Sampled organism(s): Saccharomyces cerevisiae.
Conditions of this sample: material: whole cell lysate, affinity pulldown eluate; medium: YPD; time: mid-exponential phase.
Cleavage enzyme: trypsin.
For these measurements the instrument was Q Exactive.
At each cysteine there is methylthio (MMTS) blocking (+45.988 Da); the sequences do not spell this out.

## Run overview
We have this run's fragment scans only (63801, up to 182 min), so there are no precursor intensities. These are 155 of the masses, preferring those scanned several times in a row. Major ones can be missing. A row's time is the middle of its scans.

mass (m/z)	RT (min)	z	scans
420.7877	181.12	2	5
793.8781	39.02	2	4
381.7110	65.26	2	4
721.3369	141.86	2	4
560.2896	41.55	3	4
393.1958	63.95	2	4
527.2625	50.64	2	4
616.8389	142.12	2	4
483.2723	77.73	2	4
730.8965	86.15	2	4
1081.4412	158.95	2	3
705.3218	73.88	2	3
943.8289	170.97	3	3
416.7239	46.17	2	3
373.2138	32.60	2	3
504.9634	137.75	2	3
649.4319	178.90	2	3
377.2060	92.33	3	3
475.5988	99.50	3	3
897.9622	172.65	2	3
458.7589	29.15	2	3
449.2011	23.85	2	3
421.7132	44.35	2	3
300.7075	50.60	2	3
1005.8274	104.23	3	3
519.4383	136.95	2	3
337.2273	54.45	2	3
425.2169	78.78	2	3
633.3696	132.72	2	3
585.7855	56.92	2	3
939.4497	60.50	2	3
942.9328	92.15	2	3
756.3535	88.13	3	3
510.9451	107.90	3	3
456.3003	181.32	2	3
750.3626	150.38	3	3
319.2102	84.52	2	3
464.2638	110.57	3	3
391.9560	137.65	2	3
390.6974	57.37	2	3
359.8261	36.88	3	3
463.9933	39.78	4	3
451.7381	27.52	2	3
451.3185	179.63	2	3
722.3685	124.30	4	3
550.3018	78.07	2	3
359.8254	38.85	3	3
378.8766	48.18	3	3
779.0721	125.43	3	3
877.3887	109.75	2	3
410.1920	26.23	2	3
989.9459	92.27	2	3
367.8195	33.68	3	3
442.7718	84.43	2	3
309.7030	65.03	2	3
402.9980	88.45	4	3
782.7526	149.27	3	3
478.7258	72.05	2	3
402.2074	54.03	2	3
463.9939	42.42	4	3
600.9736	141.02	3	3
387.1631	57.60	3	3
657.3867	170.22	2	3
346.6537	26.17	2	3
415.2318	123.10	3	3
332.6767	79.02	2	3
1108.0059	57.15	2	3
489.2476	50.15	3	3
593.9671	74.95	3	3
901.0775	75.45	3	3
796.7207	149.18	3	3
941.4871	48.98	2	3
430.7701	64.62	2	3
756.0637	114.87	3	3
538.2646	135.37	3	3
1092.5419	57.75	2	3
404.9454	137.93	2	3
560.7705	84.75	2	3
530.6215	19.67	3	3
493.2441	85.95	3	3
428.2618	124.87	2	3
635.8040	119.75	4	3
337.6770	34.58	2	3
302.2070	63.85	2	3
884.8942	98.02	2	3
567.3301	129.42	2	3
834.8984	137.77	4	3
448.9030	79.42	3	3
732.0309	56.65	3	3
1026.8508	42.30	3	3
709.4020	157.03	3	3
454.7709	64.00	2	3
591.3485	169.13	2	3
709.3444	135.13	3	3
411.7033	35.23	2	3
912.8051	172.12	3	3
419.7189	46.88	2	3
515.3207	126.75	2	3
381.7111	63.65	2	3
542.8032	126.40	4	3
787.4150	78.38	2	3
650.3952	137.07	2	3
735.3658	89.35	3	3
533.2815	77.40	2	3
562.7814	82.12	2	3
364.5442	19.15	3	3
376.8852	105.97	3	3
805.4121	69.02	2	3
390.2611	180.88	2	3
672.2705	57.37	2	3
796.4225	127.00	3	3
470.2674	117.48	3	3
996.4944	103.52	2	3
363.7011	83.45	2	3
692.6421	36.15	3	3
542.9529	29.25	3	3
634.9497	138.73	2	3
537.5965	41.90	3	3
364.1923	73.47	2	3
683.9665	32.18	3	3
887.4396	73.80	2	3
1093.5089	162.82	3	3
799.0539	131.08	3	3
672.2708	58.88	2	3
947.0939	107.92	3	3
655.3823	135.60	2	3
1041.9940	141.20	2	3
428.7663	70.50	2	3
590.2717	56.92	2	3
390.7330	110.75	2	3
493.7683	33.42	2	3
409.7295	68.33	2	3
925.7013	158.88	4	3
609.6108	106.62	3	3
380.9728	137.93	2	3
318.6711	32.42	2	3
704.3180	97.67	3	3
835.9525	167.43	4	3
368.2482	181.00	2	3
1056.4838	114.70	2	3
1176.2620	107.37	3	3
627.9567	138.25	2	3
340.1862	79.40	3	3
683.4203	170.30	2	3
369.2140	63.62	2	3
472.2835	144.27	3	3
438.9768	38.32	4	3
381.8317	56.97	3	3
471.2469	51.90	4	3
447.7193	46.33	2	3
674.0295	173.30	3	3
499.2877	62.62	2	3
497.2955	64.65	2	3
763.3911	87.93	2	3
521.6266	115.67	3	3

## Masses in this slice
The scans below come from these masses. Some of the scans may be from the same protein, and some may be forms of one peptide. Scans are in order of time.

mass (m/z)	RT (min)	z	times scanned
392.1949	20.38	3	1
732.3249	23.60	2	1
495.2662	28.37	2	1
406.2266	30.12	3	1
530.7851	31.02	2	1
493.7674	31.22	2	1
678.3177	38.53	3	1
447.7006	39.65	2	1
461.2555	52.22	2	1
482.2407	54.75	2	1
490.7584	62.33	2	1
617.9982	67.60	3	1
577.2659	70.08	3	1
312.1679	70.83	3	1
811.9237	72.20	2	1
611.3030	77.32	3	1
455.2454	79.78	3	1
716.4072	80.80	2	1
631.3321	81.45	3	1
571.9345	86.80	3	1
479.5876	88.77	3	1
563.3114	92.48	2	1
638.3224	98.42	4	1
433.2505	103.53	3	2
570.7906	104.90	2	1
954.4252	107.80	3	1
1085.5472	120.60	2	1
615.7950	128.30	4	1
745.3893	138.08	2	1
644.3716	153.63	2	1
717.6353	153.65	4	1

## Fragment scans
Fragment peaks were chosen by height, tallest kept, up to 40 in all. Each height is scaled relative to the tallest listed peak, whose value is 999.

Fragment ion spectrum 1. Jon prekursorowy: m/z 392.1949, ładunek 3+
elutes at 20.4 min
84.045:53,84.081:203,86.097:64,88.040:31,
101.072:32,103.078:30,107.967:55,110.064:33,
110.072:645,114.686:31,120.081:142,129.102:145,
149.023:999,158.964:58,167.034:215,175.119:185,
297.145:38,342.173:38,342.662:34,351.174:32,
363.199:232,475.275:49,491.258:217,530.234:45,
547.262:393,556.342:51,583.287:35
Fragment annotation:
175.119,y_1
363.199,y_3
491.258,y_4
547.262,b_5
342.662,b_6++
530.234,b_5-NH3
84.045,Q-NH3 immonium
88.040,D immonium
101.072,Q immonium
110.072,H immonium
120.081,F immonium
Candidate peptides:
#1 RAGFDHQTSR (fairly high)

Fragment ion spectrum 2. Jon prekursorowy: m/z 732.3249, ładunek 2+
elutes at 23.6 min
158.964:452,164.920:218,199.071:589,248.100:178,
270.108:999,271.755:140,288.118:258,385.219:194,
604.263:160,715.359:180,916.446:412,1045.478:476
Fragment annotation:
385.219,y_3
715.359,y_6
916.446,y_8
1045.478,y_9
288.118,b_3
199.071,b_2-H2O
270.108,b_3-H2O
Candidate peptides:
#1 DTAMESNTQTHTK (fairly high)

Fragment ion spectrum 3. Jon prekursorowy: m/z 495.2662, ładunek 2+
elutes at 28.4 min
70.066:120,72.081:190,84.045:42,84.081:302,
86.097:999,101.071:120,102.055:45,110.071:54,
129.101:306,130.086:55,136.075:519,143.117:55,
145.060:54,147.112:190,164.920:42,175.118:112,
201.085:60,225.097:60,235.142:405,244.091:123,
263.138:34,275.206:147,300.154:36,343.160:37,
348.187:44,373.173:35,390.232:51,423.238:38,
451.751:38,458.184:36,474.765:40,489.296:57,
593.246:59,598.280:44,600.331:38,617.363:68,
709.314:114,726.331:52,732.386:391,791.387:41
Fragment annotation:
147.112,y_1
275.206,y_2
390.232,y_3
489.296,y_4
617.363,y_5
732.386,y_6
423.238,y_7++
451.751,y_8++
145.060,b_2
373.173,b_4
129.101,y_1-H2O
130.086,y_1-NH3
600.331,y_5-NH3
244.091,int. DQ
343.160,int. DQV
458.184,int. DQVD
72.081,V immonium
84.045,Q-NH3 immonium
84.081,K-NH3 immonium
86.097,L/I immonium
101.071,Q immonium
Candidate peptides:
#1 SGIDQVDKK (high)

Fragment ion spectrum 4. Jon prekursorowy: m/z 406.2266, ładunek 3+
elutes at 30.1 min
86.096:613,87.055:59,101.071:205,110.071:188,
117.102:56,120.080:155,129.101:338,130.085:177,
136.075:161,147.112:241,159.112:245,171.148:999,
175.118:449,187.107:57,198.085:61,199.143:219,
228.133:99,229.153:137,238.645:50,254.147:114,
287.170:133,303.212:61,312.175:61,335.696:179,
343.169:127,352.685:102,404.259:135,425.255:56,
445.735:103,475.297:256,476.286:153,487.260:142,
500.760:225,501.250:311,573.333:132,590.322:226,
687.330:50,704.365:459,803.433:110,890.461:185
Fragment annotation:
175.118,y_1
303.212,y_2
404.259,y_3
475.297,y_4
590.322,y_5
704.365,y_6
352.685,y_6++
803.433,y_7
890.461,y_8
445.735,y_8++
199.143,b_2
500.760,y_9-H2O++
501.250,y_9-NH3++
171.148,a_2
159.112,int. SV-CO
187.107,int. SV
228.133,int. VQ
87.055,N immonium
101.071,Q immonium
Candidate peptides:
#1 VVQSVNDATKR (high)

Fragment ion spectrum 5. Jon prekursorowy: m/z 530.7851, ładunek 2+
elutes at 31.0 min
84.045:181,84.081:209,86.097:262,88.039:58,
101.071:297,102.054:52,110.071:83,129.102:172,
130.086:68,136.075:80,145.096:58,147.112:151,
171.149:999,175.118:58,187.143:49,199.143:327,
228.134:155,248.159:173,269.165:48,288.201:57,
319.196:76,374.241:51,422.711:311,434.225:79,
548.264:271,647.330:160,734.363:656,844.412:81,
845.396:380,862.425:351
Relative to scan 4, this peptide measures about 156.10 Da lighter. Recurring here: that scan's b_2. Moved by the same mass: scan 4's y_2 to 147.112 (y_1 here), y_3 to 248.159 (y_2 here), y_4 to 319.196 (y_3 here), y_5 to 434.225 (y_4 here), y_6 to 548.264 (y_5 here).
Fragment annotation:
147.112,y_1
248.159,y_2
319.196,y_3
434.225,y_4
548.264,y_5
647.330,y_6
734.363,y_7
862.425,y_8
199.143,b_2
129.102,y_1-H2O
130.086,y_1-NH3
844.412,y_8-H2O
845.396,y_8-NH3
422.711,y_8-H2O++
171.149,a_2
228.134,int. VQ
84.045,Q-NH3 immonium
84.081,K-NH3 immonium
88.039,D immonium
101.071,Q immonium
Candidate peptides:
#1 VVQSVNDATK (high)

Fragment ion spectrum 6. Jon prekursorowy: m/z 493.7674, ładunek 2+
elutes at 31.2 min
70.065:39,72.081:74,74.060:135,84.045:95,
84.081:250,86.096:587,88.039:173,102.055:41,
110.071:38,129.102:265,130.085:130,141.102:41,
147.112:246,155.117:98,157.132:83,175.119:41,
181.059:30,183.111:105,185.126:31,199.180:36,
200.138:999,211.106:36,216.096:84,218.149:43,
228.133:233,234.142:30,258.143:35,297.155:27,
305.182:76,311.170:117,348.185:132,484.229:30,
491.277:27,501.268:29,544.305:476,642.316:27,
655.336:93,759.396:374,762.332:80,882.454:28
Fragment annotation:
147.112,y_1
234.142,y_2
348.185,y_3
544.305,y_5
759.396,y_7
228.133,b_2
129.102,y_1-H2O
130.085,y_1-NH3
655.336,y_6-NH3
211.106,b_2-NH3
297.155,b_3-H2O
200.138,a_2
216.096,int. SQ
311.170,int. PVN
70.065,P immonium
72.081,V immonium
84.045,Q-NH3 immonium
84.081,K-NH3 immonium
86.096,L/I immonium
Candidate peptides:
#1 NISQPVNSK (high)

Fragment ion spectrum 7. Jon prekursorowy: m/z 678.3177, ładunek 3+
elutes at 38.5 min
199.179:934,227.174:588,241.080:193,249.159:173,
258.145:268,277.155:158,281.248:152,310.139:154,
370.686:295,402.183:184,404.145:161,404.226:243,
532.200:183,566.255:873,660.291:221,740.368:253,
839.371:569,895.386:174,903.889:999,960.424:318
Fragment annotation:
404.226,y_3
839.371,y_13++
903.889,y_14++
960.424,y_15++
227.174,b_2
895.386,y_14-NH3++
199.179,a_2
258.145,int. EK
Candidate peptides:
#1 ILEEEEDNEKERDTQR (fairly high)

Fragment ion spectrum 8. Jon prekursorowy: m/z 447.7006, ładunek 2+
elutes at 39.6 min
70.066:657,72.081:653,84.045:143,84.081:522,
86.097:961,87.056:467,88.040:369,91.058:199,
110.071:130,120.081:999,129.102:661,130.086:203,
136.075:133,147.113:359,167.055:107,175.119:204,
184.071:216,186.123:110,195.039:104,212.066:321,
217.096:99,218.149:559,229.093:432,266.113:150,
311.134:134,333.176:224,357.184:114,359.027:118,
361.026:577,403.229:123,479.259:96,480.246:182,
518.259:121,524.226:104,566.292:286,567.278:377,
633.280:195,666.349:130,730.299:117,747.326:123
Fragment annotation:
175.119,y_1
403.229,y_3
518.259,y_4
633.280,y_5
747.326,y_6
730.299,y_6-NH3
72.081,V immonium
84.045,E-H2O immonium
87.056,N immonium
88.040,D immonium
120.081,F immonium
Candidate peptides:
#1 FNDDVER (high)

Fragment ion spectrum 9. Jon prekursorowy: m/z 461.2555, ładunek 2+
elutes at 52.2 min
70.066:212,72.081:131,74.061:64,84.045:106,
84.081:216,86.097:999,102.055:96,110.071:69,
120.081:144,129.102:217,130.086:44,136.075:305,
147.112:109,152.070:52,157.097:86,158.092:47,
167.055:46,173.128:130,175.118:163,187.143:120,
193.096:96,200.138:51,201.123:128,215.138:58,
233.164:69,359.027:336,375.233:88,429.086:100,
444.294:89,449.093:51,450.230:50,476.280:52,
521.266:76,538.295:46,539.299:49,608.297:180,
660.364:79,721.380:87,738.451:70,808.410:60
Fragment annotation:
175.118,y_1
450.230,y_4
521.266,y_5
608.297,y_6
721.380,y_7
808.410,y_8
201.123,b_2
158.092,y_1-NH3
173.128,a_2
74.061,T immonium
86.097,L/I immonium
Candidate peptides:
#1 LSLSASTSR (high)

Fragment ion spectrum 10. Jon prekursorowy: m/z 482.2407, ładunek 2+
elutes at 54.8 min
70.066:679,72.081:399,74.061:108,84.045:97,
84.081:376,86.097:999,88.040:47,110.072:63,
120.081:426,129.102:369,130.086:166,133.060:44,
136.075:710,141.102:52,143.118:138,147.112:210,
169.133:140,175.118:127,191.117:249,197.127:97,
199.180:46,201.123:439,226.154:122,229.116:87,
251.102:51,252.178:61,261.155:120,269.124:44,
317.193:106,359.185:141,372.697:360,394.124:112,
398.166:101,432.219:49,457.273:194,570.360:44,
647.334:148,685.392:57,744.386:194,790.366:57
Fragment annotation:
147.112,y_1
261.155,y_2
457.273,y_4
570.360,y_5
685.392,y_6
394.124,b_3
129.102,y_1-H2O
130.086,y_1-NH3
251.102,a_2
169.133,int. PV-CO
197.127,int. PV
201.123,int. DL-CO
229.116,int. DL
70.066,P immonium
72.081,V immonium
84.081,K-NH3 immonium
86.097,L/I immonium
88.040,D immonium
136.075,Y immonium
Candidate peptides:
#1 YDDLPVNK (high)

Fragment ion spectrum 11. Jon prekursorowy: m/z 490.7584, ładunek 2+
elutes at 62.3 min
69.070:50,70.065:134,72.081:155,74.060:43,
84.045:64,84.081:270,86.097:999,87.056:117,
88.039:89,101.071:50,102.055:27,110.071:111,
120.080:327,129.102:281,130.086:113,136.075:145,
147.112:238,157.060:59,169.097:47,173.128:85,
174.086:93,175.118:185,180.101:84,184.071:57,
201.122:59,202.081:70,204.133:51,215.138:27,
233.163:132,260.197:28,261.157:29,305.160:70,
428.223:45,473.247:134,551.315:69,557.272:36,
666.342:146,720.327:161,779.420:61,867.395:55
Fragment annotation:
147.112,y_1
260.197,y_2
551.315,y_4
666.342,y_5
779.420,y_6
202.081,b_2
129.102,y_1-H2O
130.086,y_1-NH3
184.071,b_2-H2O
87.056,a_1
174.086,a_2
173.128,int. SI-CO
201.122,int. SI
84.045,Q-NH3 immonium
84.081,K-NH3 immonium
86.097,L/I immonium
88.039,D immonium
101.071,Q immonium
136.075,Y immonium
Candidate peptides:
#1 NSIDYQLK (high)

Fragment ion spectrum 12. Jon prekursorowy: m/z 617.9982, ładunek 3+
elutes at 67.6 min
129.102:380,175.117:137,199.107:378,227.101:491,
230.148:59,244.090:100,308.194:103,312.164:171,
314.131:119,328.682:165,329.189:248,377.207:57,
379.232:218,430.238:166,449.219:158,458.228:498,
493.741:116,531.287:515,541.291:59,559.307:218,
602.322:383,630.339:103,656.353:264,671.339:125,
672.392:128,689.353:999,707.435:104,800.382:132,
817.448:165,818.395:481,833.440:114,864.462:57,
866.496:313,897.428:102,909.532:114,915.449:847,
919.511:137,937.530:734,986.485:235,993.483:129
Fragment annotation:
175.117,y_1
329.189,y_3
430.238,y_4
531.287,y_5
602.322,y_6
689.353,y_7
818.395,y_8
915.449,y_9
458.228,y_9++
986.485,y_10
493.741,y_10++
230.148,b_2
559.307,b_5
656.353,b_6
328.682,b_6++
377.207,b_7++
866.496,b_8
937.530,b_9
312.164,y_3-NH3
671.339,y_7-H2O
800.382,y_8-H2O
897.428,y_9-H2O
449.219,y_9-H2O++
541.291,b_5-H2O
919.511,b_9-H2O
909.532,a_9
199.107,int. TP
227.101,int. EP
308.194,int. PPI
314.131,int. PES
379.232,int. PPIA
Candidate peptides:
#1 TKVTEPPIAPESATTPGR (high)

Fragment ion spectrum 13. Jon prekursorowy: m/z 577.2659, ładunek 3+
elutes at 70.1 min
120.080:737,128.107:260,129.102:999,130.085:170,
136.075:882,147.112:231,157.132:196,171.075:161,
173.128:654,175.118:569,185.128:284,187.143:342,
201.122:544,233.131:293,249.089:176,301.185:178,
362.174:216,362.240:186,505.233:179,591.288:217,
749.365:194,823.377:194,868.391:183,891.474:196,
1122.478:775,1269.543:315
Fragment annotation:
147.112,y_1
362.240,y_3
749.365,y_6
1122.478,y_9
1269.543,y_10
201.122,b_2
129.102,y_1-H2O
130.085,y_1-NH3
173.128,a_2
249.089,int. TM(ox)
362.174,int. TM(ox)L
120.080,F immonium
Candidate peptides:
#1 VTM(ox)LFDEEEEESKK (fairly high)

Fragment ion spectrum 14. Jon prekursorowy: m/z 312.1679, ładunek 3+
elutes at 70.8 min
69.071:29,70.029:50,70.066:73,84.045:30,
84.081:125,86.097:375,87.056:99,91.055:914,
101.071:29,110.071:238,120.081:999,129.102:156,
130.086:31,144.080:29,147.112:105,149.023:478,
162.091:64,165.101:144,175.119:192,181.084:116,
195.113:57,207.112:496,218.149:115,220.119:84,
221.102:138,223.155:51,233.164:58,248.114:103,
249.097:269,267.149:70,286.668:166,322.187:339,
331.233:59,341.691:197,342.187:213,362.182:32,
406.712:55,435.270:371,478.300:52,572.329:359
Fragment annotation:
175.119,y_1
322.187,y_2
435.270,y_3
572.329,y_4
286.668,y_4++
342.187,y_5-NH3++
207.112,a_2
84.045,Q-NH3 immonium
86.097,L/I immonium
101.071,Q immonium
110.071,H immonium
120.081,F immonium
Candidate peptides:
#1 SFQHIFR (fairly high)

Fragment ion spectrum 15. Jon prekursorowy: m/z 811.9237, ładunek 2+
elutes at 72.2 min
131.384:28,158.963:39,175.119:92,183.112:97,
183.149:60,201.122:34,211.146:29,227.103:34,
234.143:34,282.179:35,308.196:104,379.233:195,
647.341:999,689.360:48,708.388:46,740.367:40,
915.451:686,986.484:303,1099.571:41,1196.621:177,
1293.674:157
Against scan 12, this peptide measures about 229.14 Da lighter. The peaks in common include scan 12's y_1, y_7, y_9 and y_10. Shifted by that mass: that scan's b_9 to 708.388 (b_7 here).
Fragment annotation:
175.119,y_1
689.360,y_7
915.451,y_9
986.484,y_10
1099.571,y_11
1196.621,y_12
1293.674,y_13
647.341,y_13++
201.122,b_2
708.388,b_7
183.112,b_2-H2O
227.103,int. EP
282.179,int. PIA
308.196,int. PPI
379.233,int. PPIA
Candidate peptides:
#1 VTEPPIAPESATTPGR (high)

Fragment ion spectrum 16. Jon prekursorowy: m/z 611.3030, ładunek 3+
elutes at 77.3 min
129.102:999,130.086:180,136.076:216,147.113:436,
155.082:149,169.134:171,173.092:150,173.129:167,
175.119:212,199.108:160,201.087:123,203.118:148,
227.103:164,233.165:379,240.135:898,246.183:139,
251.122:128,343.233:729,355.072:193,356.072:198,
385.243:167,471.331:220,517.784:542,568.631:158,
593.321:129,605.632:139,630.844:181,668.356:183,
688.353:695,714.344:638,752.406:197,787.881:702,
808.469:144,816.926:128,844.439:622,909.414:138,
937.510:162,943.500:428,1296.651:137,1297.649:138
Fragment annotation:
147.113,y_1
246.183,y_2
343.233,y_3
471.331,y_4
844.439,y_7
943.500,y_8
1296.651,y_11
714.344,y_12++
787.881,y_13++
129.102,y_1-H2O
130.086,y_1-NH3
240.135,b_3-H2O
605.632,parent-NH3+++
1297.649,y_11 iso1
Candidate peptides:
#1 GSLFMSEHVEDEKPVK (high)

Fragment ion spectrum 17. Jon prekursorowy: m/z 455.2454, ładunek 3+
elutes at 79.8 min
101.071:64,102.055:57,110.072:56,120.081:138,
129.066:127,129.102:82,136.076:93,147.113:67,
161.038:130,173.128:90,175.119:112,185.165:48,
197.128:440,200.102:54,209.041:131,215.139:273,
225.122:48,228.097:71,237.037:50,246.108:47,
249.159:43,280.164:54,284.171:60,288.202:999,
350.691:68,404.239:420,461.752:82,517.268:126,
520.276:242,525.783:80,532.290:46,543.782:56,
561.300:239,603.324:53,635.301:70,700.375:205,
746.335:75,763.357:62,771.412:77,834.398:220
Fragment annotation: -
Candidate peptides: not identified

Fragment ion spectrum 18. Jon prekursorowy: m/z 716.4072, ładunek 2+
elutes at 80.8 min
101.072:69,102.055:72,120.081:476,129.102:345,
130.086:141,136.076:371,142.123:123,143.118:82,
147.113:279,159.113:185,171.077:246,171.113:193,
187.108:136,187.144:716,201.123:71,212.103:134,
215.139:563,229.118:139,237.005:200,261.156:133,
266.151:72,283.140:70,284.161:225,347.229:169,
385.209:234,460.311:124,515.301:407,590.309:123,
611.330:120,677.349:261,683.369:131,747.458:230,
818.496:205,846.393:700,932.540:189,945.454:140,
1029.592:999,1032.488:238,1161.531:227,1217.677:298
Fragment annotation:
147.113,y_1
347.229,y_3
460.311,y_4
747.458,y_7
818.496,y_8
932.540,y_9
1029.592,y_10
515.301,y_10++
1217.677,y_12
215.139,b_2
129.102,y_1-H2O
130.086,y_1-NH3
284.161,b_3-H2O
385.209,b_4-H2O
187.144,a_2
201.123,int. TV
212.103,int. PN
283.140,int. PNA
Candidate peptides:
#1 ITSTPNASTVITVK (high)

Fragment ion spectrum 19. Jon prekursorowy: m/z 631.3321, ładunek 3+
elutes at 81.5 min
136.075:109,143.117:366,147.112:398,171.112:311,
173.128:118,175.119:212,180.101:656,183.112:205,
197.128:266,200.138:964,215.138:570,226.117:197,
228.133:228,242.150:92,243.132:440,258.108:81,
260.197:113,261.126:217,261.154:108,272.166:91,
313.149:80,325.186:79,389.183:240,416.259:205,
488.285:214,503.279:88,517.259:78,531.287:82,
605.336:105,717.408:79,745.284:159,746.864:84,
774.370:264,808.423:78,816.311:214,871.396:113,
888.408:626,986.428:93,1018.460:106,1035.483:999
Fragment annotation:
147.112,y_1
260.197,y_2
503.279,y_4
531.287,y_9++
261.126,b_2
389.183,b_3
197.128,b_2-CH4SO
325.186,b_3-CH4SO
Candidate peptides:
#1 IM(ox)QLQNSESTLKNEIK (medium)

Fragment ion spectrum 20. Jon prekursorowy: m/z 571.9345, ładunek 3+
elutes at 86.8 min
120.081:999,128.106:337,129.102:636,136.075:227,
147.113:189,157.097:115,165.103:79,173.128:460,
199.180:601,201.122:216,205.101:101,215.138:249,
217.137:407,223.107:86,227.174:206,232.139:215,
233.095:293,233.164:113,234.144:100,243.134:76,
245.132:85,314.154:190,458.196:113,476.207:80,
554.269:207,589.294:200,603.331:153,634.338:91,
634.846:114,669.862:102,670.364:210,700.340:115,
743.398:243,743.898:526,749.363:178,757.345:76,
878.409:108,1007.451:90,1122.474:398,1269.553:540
Compared with scan 13, this peptide measures about 15.99 Da lighter. The peaks in common include scan 13's b_2, y_1, y_6, y_9 and y_10.
Fragment annotation:
147.113,y_1
749.363,y_6
878.409,y_7
1007.451,y_8
1122.474,y_9
1269.553,y_10
757.345,y_12++
201.122,b_2
129.102,y_1-H2O
314.154,b_3-H2O
173.128,a_2
120.081,F immonium
Candidate peptides:
#1 VTMLFDEEEEESKK (high)

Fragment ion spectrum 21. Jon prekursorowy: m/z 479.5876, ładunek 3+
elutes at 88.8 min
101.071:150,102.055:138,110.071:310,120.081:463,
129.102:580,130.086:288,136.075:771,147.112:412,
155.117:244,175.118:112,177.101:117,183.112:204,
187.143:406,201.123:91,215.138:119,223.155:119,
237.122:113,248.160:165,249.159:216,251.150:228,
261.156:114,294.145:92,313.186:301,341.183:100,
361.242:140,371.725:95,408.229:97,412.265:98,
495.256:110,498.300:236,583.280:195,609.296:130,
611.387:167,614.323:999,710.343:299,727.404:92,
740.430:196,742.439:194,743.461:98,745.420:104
Fragment annotation:
147.112,y_1
261.156,y_2
495.256,y_4
609.296,y_5
710.343,y_6
412.265,b_4
614.323,b_6
727.404,b_7
129.102,y_1-H2O
130.086,y_1-NH3
120.081,F immonium
Candidate peptides:
#1 RAALSDITNSFNK (high)

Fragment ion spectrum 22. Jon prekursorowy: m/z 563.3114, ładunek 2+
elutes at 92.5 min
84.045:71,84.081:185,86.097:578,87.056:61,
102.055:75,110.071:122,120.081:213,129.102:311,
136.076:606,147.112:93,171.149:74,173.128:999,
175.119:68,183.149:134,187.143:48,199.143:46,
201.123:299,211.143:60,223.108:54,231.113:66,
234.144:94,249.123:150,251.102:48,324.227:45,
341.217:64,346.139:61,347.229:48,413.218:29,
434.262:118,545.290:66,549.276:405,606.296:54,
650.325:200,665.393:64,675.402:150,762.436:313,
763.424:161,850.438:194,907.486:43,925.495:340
Fragment annotation:
147.112,y_1
234.144,y_2
347.229,y_3
434.262,y_4
675.402,y_6
762.436,y_7
925.495,y_8
201.123,b_2
129.102,y_1-H2O
545.290,y_5-NH3
907.486,y_8-H2O
173.128,a_2
223.108,int. YS-CO
251.102,int. YS
84.045,Q-NH3 immonium
84.081,K-NH3 immonium
86.097,L/I immonium
136.076,Y immonium
Candidate peptides:
#1 SLYSLQSISK (high)

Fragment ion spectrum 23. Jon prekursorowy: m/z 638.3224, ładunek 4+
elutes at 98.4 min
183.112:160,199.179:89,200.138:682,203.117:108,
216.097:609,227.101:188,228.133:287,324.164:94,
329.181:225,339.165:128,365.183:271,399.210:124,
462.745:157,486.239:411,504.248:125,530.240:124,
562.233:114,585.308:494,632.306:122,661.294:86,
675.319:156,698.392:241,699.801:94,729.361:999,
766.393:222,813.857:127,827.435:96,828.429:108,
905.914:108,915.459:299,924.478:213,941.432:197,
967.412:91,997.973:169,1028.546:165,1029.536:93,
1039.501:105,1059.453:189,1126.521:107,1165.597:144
Fragment annotation:
504.248,y_4
632.306,y_5
729.361,y_6
365.183,y_6++
828.429,y_7
915.459,y_8
1028.546,y_9
1165.597,y_10
905.914,y_16++
941.432,y_17++
997.973,y_18++
228.133,b_2
486.239,y_4-H2O
200.138,a_2
216.097,int. SQ
329.181,int. LSQ
Candidate peptides:
#1 NLSQILADDGDDKHLSVPQNQSR (fairly high)

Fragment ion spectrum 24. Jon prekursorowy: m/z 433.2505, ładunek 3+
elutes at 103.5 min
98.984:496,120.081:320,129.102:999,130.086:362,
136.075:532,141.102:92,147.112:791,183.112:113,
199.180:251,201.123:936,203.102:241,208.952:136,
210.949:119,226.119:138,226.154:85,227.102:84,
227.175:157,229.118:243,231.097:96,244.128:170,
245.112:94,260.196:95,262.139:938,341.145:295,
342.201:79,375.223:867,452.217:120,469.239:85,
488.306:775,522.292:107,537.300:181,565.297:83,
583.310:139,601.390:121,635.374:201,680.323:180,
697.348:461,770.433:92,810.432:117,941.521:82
Fragment annotation:
147.112,y_1
262.139,y_2
375.223,y_3
488.306,y_4
601.390,y_5
941.521,y_8
229.118,b_2
583.310,b_5
697.348,b_6
810.432,b_7
129.102,y_1-H2O
130.086,y_1-NH3
244.128,y_2-H2O
245.112,y_2-NH3
565.297,b_5-H2O
680.323,b_6-NH3
201.123,a_2
199.180,int. LL-CO
226.154,int. KP
227.102,int. PE
227.175,int. LL
341.145,int. PEN
342.201,int. LLD
469.239,int. KPEN
Candidate peptides:
#1 DLKPENLLLDK (low)
#2 DLKPENILLDK (very low)
#3 DIKPENILLDK (very low)

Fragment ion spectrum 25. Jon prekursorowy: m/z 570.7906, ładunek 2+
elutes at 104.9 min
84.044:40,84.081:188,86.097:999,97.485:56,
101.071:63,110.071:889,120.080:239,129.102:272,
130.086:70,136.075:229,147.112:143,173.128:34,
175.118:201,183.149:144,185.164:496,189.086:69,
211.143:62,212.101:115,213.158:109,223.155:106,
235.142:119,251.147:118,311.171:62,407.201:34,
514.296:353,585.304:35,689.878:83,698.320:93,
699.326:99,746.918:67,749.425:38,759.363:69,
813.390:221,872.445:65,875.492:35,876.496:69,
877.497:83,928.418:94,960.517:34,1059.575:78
Fragment annotation:
147.112,y_1
585.304,y_4
813.390,y_6
407.201,y_6++
928.418,y_7
213.158,b_2
129.102,y_1-H2O
130.086,y_1-NH3
185.164,a_2
84.044,Q-NH3 immonium
84.081,K-NH3 immonium
86.097,L/I immonium
101.071,Q immonium
120.080,F immonium
136.075,Y immonium
Candidate peptides:
#1 LVDPMFQYK (high)

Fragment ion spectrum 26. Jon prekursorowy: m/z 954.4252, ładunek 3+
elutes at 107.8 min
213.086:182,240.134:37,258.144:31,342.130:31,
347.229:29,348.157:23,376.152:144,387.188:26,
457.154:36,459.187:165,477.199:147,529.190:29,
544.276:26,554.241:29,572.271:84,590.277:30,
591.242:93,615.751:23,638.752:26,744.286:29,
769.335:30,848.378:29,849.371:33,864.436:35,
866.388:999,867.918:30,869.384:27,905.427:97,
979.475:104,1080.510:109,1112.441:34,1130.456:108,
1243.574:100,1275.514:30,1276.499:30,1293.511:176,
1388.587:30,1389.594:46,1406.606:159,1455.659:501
Fragment annotation:
554.241,y_4
769.335,y_6
866.388,y_7
979.475,y_8
1080.510,y_9
1243.574,y_10
1455.659,y_12
258.144,b_2
387.188,b_3
1130.456,b_10
1293.511,b_11
1406.606,b_12
848.378,y_7-H2O
849.371,y_7-NH3
240.134,b_2-H2O
348.157,b_6-H2O++
1112.441,b_10-H2O
1275.514,b_11-H2O
1276.499,b_11-NH3
638.752,b_11-NH3++
1388.587,b_12-H2O
1389.594,b_12-NH3
213.086,int. PD
342.130,int. EPD
376.152,int. PDY
477.199,int. PDYT
529.190,int. PDNSD
590.277,int. PDYTI
591.242,int. PNTYD
Candidate peptides:
#1 EKEPDNSDTNYIPDYTIPNTYDEK (fairly high)

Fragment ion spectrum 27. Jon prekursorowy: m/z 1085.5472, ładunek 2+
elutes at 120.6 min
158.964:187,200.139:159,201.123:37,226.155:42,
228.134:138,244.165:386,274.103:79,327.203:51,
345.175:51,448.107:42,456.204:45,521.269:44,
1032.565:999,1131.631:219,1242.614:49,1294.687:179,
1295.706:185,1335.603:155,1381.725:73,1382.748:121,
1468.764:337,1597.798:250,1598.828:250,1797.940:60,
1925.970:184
Fragment annotation:
521.269,y_5
1032.565,y_10
1131.631,y_11
1294.687,y_12
1381.725,y_13
1468.764,y_14
1597.798,y_15
274.103,b_3
201.123,int. SI
Candidate peptides:
#1 ASDVSIESSYVPLTTVATSSR (fairly high)

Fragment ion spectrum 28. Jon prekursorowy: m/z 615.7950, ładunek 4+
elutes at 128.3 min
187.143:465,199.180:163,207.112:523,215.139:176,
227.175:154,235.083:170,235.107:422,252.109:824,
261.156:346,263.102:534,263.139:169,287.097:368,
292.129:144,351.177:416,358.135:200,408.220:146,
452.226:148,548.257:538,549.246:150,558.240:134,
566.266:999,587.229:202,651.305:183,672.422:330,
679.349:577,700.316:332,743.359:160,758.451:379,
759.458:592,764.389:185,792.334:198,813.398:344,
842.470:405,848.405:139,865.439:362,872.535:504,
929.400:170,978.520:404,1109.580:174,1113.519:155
Fragment annotation:
261.156,y_2
408.220,y_3
651.305,y_5
764.389,y_6
865.439,y_7
978.520,y_8
1109.580,y_9
252.109,b_2
351.177,b_3
452.226,b_4
566.266,b_5
679.349,b_6
848.405,y_7-NH3
235.083,b_2-NH3
548.257,b_5-H2O
549.246,b_5-NH3
187.143,int. LT-CO
207.112,int. SF-CO
215.139,int. LT
235.107,int. SF
263.102,int. FD
Candidate peptides:
#1 NHVTNISFDDAHMLTLNEFNK (high)

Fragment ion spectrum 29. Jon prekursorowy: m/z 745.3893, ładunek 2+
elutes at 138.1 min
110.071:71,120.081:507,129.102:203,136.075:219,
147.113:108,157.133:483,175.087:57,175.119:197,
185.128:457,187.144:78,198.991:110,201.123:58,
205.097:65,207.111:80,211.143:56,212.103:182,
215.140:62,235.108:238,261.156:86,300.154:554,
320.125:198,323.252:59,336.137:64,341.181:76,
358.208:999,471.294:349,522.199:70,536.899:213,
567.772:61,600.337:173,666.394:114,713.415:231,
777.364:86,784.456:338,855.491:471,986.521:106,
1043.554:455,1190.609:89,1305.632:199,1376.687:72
Fragment annotation:
147.113,y_1
261.156,y_2
358.208,y_3
471.294,y_4
600.337,y_5
713.415,y_6
784.456,y_7
855.491,y_8
986.521,y_9
1043.554,y_10
1190.609,y_11
1305.632,y_12
1376.687,y_13
185.128,b_2
300.154,b_3
777.364,b_8
129.102,y_1-H2O
341.181,y_3-NH3
157.133,a_2
205.097,int. FG
211.143,int. LP
212.103,int. PN
320.125,int. DFG
336.137,int. FGM
120.081,F immonium
Candidate peptides:
#1 IADFGMAALELPNK (high)

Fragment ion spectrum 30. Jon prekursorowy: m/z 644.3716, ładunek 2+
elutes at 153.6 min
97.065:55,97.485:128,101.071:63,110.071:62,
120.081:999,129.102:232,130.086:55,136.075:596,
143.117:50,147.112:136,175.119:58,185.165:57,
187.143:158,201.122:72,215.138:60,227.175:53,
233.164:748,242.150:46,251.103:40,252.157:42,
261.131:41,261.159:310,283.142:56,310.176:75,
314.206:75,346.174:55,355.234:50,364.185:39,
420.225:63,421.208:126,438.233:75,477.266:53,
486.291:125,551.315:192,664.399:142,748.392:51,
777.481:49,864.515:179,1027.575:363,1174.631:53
Fragment annotation:
147.112,y_1
310.176,y_2
438.233,y_3
551.315,y_4
664.399,y_5
777.481,y_6
864.515,y_7
1027.575,y_8
1174.631,y_9
261.159,b_2
129.102,y_1-H2O
130.086,y_1-NH3
420.225,y_3-H2O
421.208,y_3-NH3
233.164,a_2
201.122,int. SL
227.175,int. LL
242.150,int. LQ
251.103,int. YS
314.206,int. SLL
346.174,int. YSL-H2O
355.234,int. LLQ
364.185,int. YSL
477.266,int. YSLL
101.071,Q immonium
120.081,F immonium
136.075,Y immonium
Candidate peptides:
#1 LFYSLLLQYK (high)

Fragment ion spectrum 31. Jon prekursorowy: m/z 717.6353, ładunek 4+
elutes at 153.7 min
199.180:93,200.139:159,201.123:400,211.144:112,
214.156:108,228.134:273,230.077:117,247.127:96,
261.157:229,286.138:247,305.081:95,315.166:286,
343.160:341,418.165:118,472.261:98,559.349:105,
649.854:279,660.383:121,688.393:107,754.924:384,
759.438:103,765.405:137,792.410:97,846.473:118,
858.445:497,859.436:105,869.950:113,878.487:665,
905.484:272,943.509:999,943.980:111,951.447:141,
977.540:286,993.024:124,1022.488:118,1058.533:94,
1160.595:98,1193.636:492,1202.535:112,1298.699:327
Fragment annotation:
261.157,y_2
858.445,y_8
1298.699,y_12
649.854,y_12++
754.924,y_14++
869.950,y_16++
993.024,y_18++
201.123,b_2
315.166,b_3
343.160,int. LND
Candidate peptides:
#1 SLNLNDLLVFDDPLPSKKPASENVNK (fairly high)

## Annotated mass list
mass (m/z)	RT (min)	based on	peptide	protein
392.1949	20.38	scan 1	RAGFDHQTSR	RSC30
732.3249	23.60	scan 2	DTAMESNTQTHTK	HSL1
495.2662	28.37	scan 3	SGIDQVDKK	UTP25
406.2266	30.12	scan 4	VVQSVNDATKR	HSL1
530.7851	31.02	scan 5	VVQSVNDATK	HSL1
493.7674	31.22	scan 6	NISQPVNSK	HSL1
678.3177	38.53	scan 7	ILEEEEDNEKERDTQR	HSL1
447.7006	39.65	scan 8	FNDDVER	HSL1
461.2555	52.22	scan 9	LSLSASTSR	HSL1
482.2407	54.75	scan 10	YDDLPVNK	HSL1
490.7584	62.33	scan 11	NSIDYQLK	HSL1
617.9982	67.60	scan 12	TKVTEPPIAPESATTPGR	RAD23
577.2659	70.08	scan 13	VTM(ox)LFDEEEEESKK	HSL1
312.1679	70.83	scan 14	SFQHIFR	UTP25
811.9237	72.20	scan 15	VTEPPIAPESATTPGR	RAD23
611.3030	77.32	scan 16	GSLFMSEHVEDEKPVK	HSL1
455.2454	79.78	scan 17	no label	-
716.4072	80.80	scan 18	ITSTPNASTVITVK	HSL1
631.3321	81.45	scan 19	IM(ox)QLQNSESTLKNEIK (uncertain)	PAM1, if the peptide is right
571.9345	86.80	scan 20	VTMLFDEEEEESKK	HSL1
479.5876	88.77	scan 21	RAALSDITNSFNK	HSL1
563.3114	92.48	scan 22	SLYSLQSISK	HSL1
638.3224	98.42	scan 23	NLSQILADDGDDKHLSVPQNQSR	HSL1
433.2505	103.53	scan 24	DLKPENLLLDK (I or L uncertain)	HSL1 (or a close relative)
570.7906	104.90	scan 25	LVDPMFQYK	UTP25
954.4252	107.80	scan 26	EKEPDNSDTNYIPDYTIPNTYDEK	HSL1
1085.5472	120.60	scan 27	ASDVSIESSYVPLTTVATSSR	HSL1
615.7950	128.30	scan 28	NHVTNISFDDAHMLTLNEFNK	HSL1
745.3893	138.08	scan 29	IADFGMAALELPNK	HSL1
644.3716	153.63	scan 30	LFYSLLLQYK	HSL1
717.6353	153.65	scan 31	SLNLNDLLVFDDPLPSKKPASENVNK	HSL1

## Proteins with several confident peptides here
- Scans 2, 4, 5, 6, 7, 8, 9, 10, 11, 13, 16, 18, 20, 21, 22, 23, 24, 26, 27, 28, 29, 30 and 31: 22 peptides of Probable serine/threonine-protein kinase HSL1 (HSL1, P34244). These scans cover residues 45-55, 239-249, 256-269, 372-379, 451-460, 603-611, 674-683, 685-710, 738-753, 828-840, 897-905, 928-964, 995-1017, 1119-1142, 1294-1307, 1363-1375, 1418-1446, 1474-1487 and 1504-1510 of its 1518 residues. 1 of the peptides could also come from a close relative.
- Scans 3, 14 and 25: 3 peptides of U3 small nucleolar RNA-associated protein 25 (UTP25, P40498). These scans cover residues 254-262, 343-351 and 371-377 of its 721 residues.
- Scans 12 and 15: 2 peptides of UV excision repair protein RAD23 (RAD23, P32628). These scans cover residues 80-97 of its 398 residues.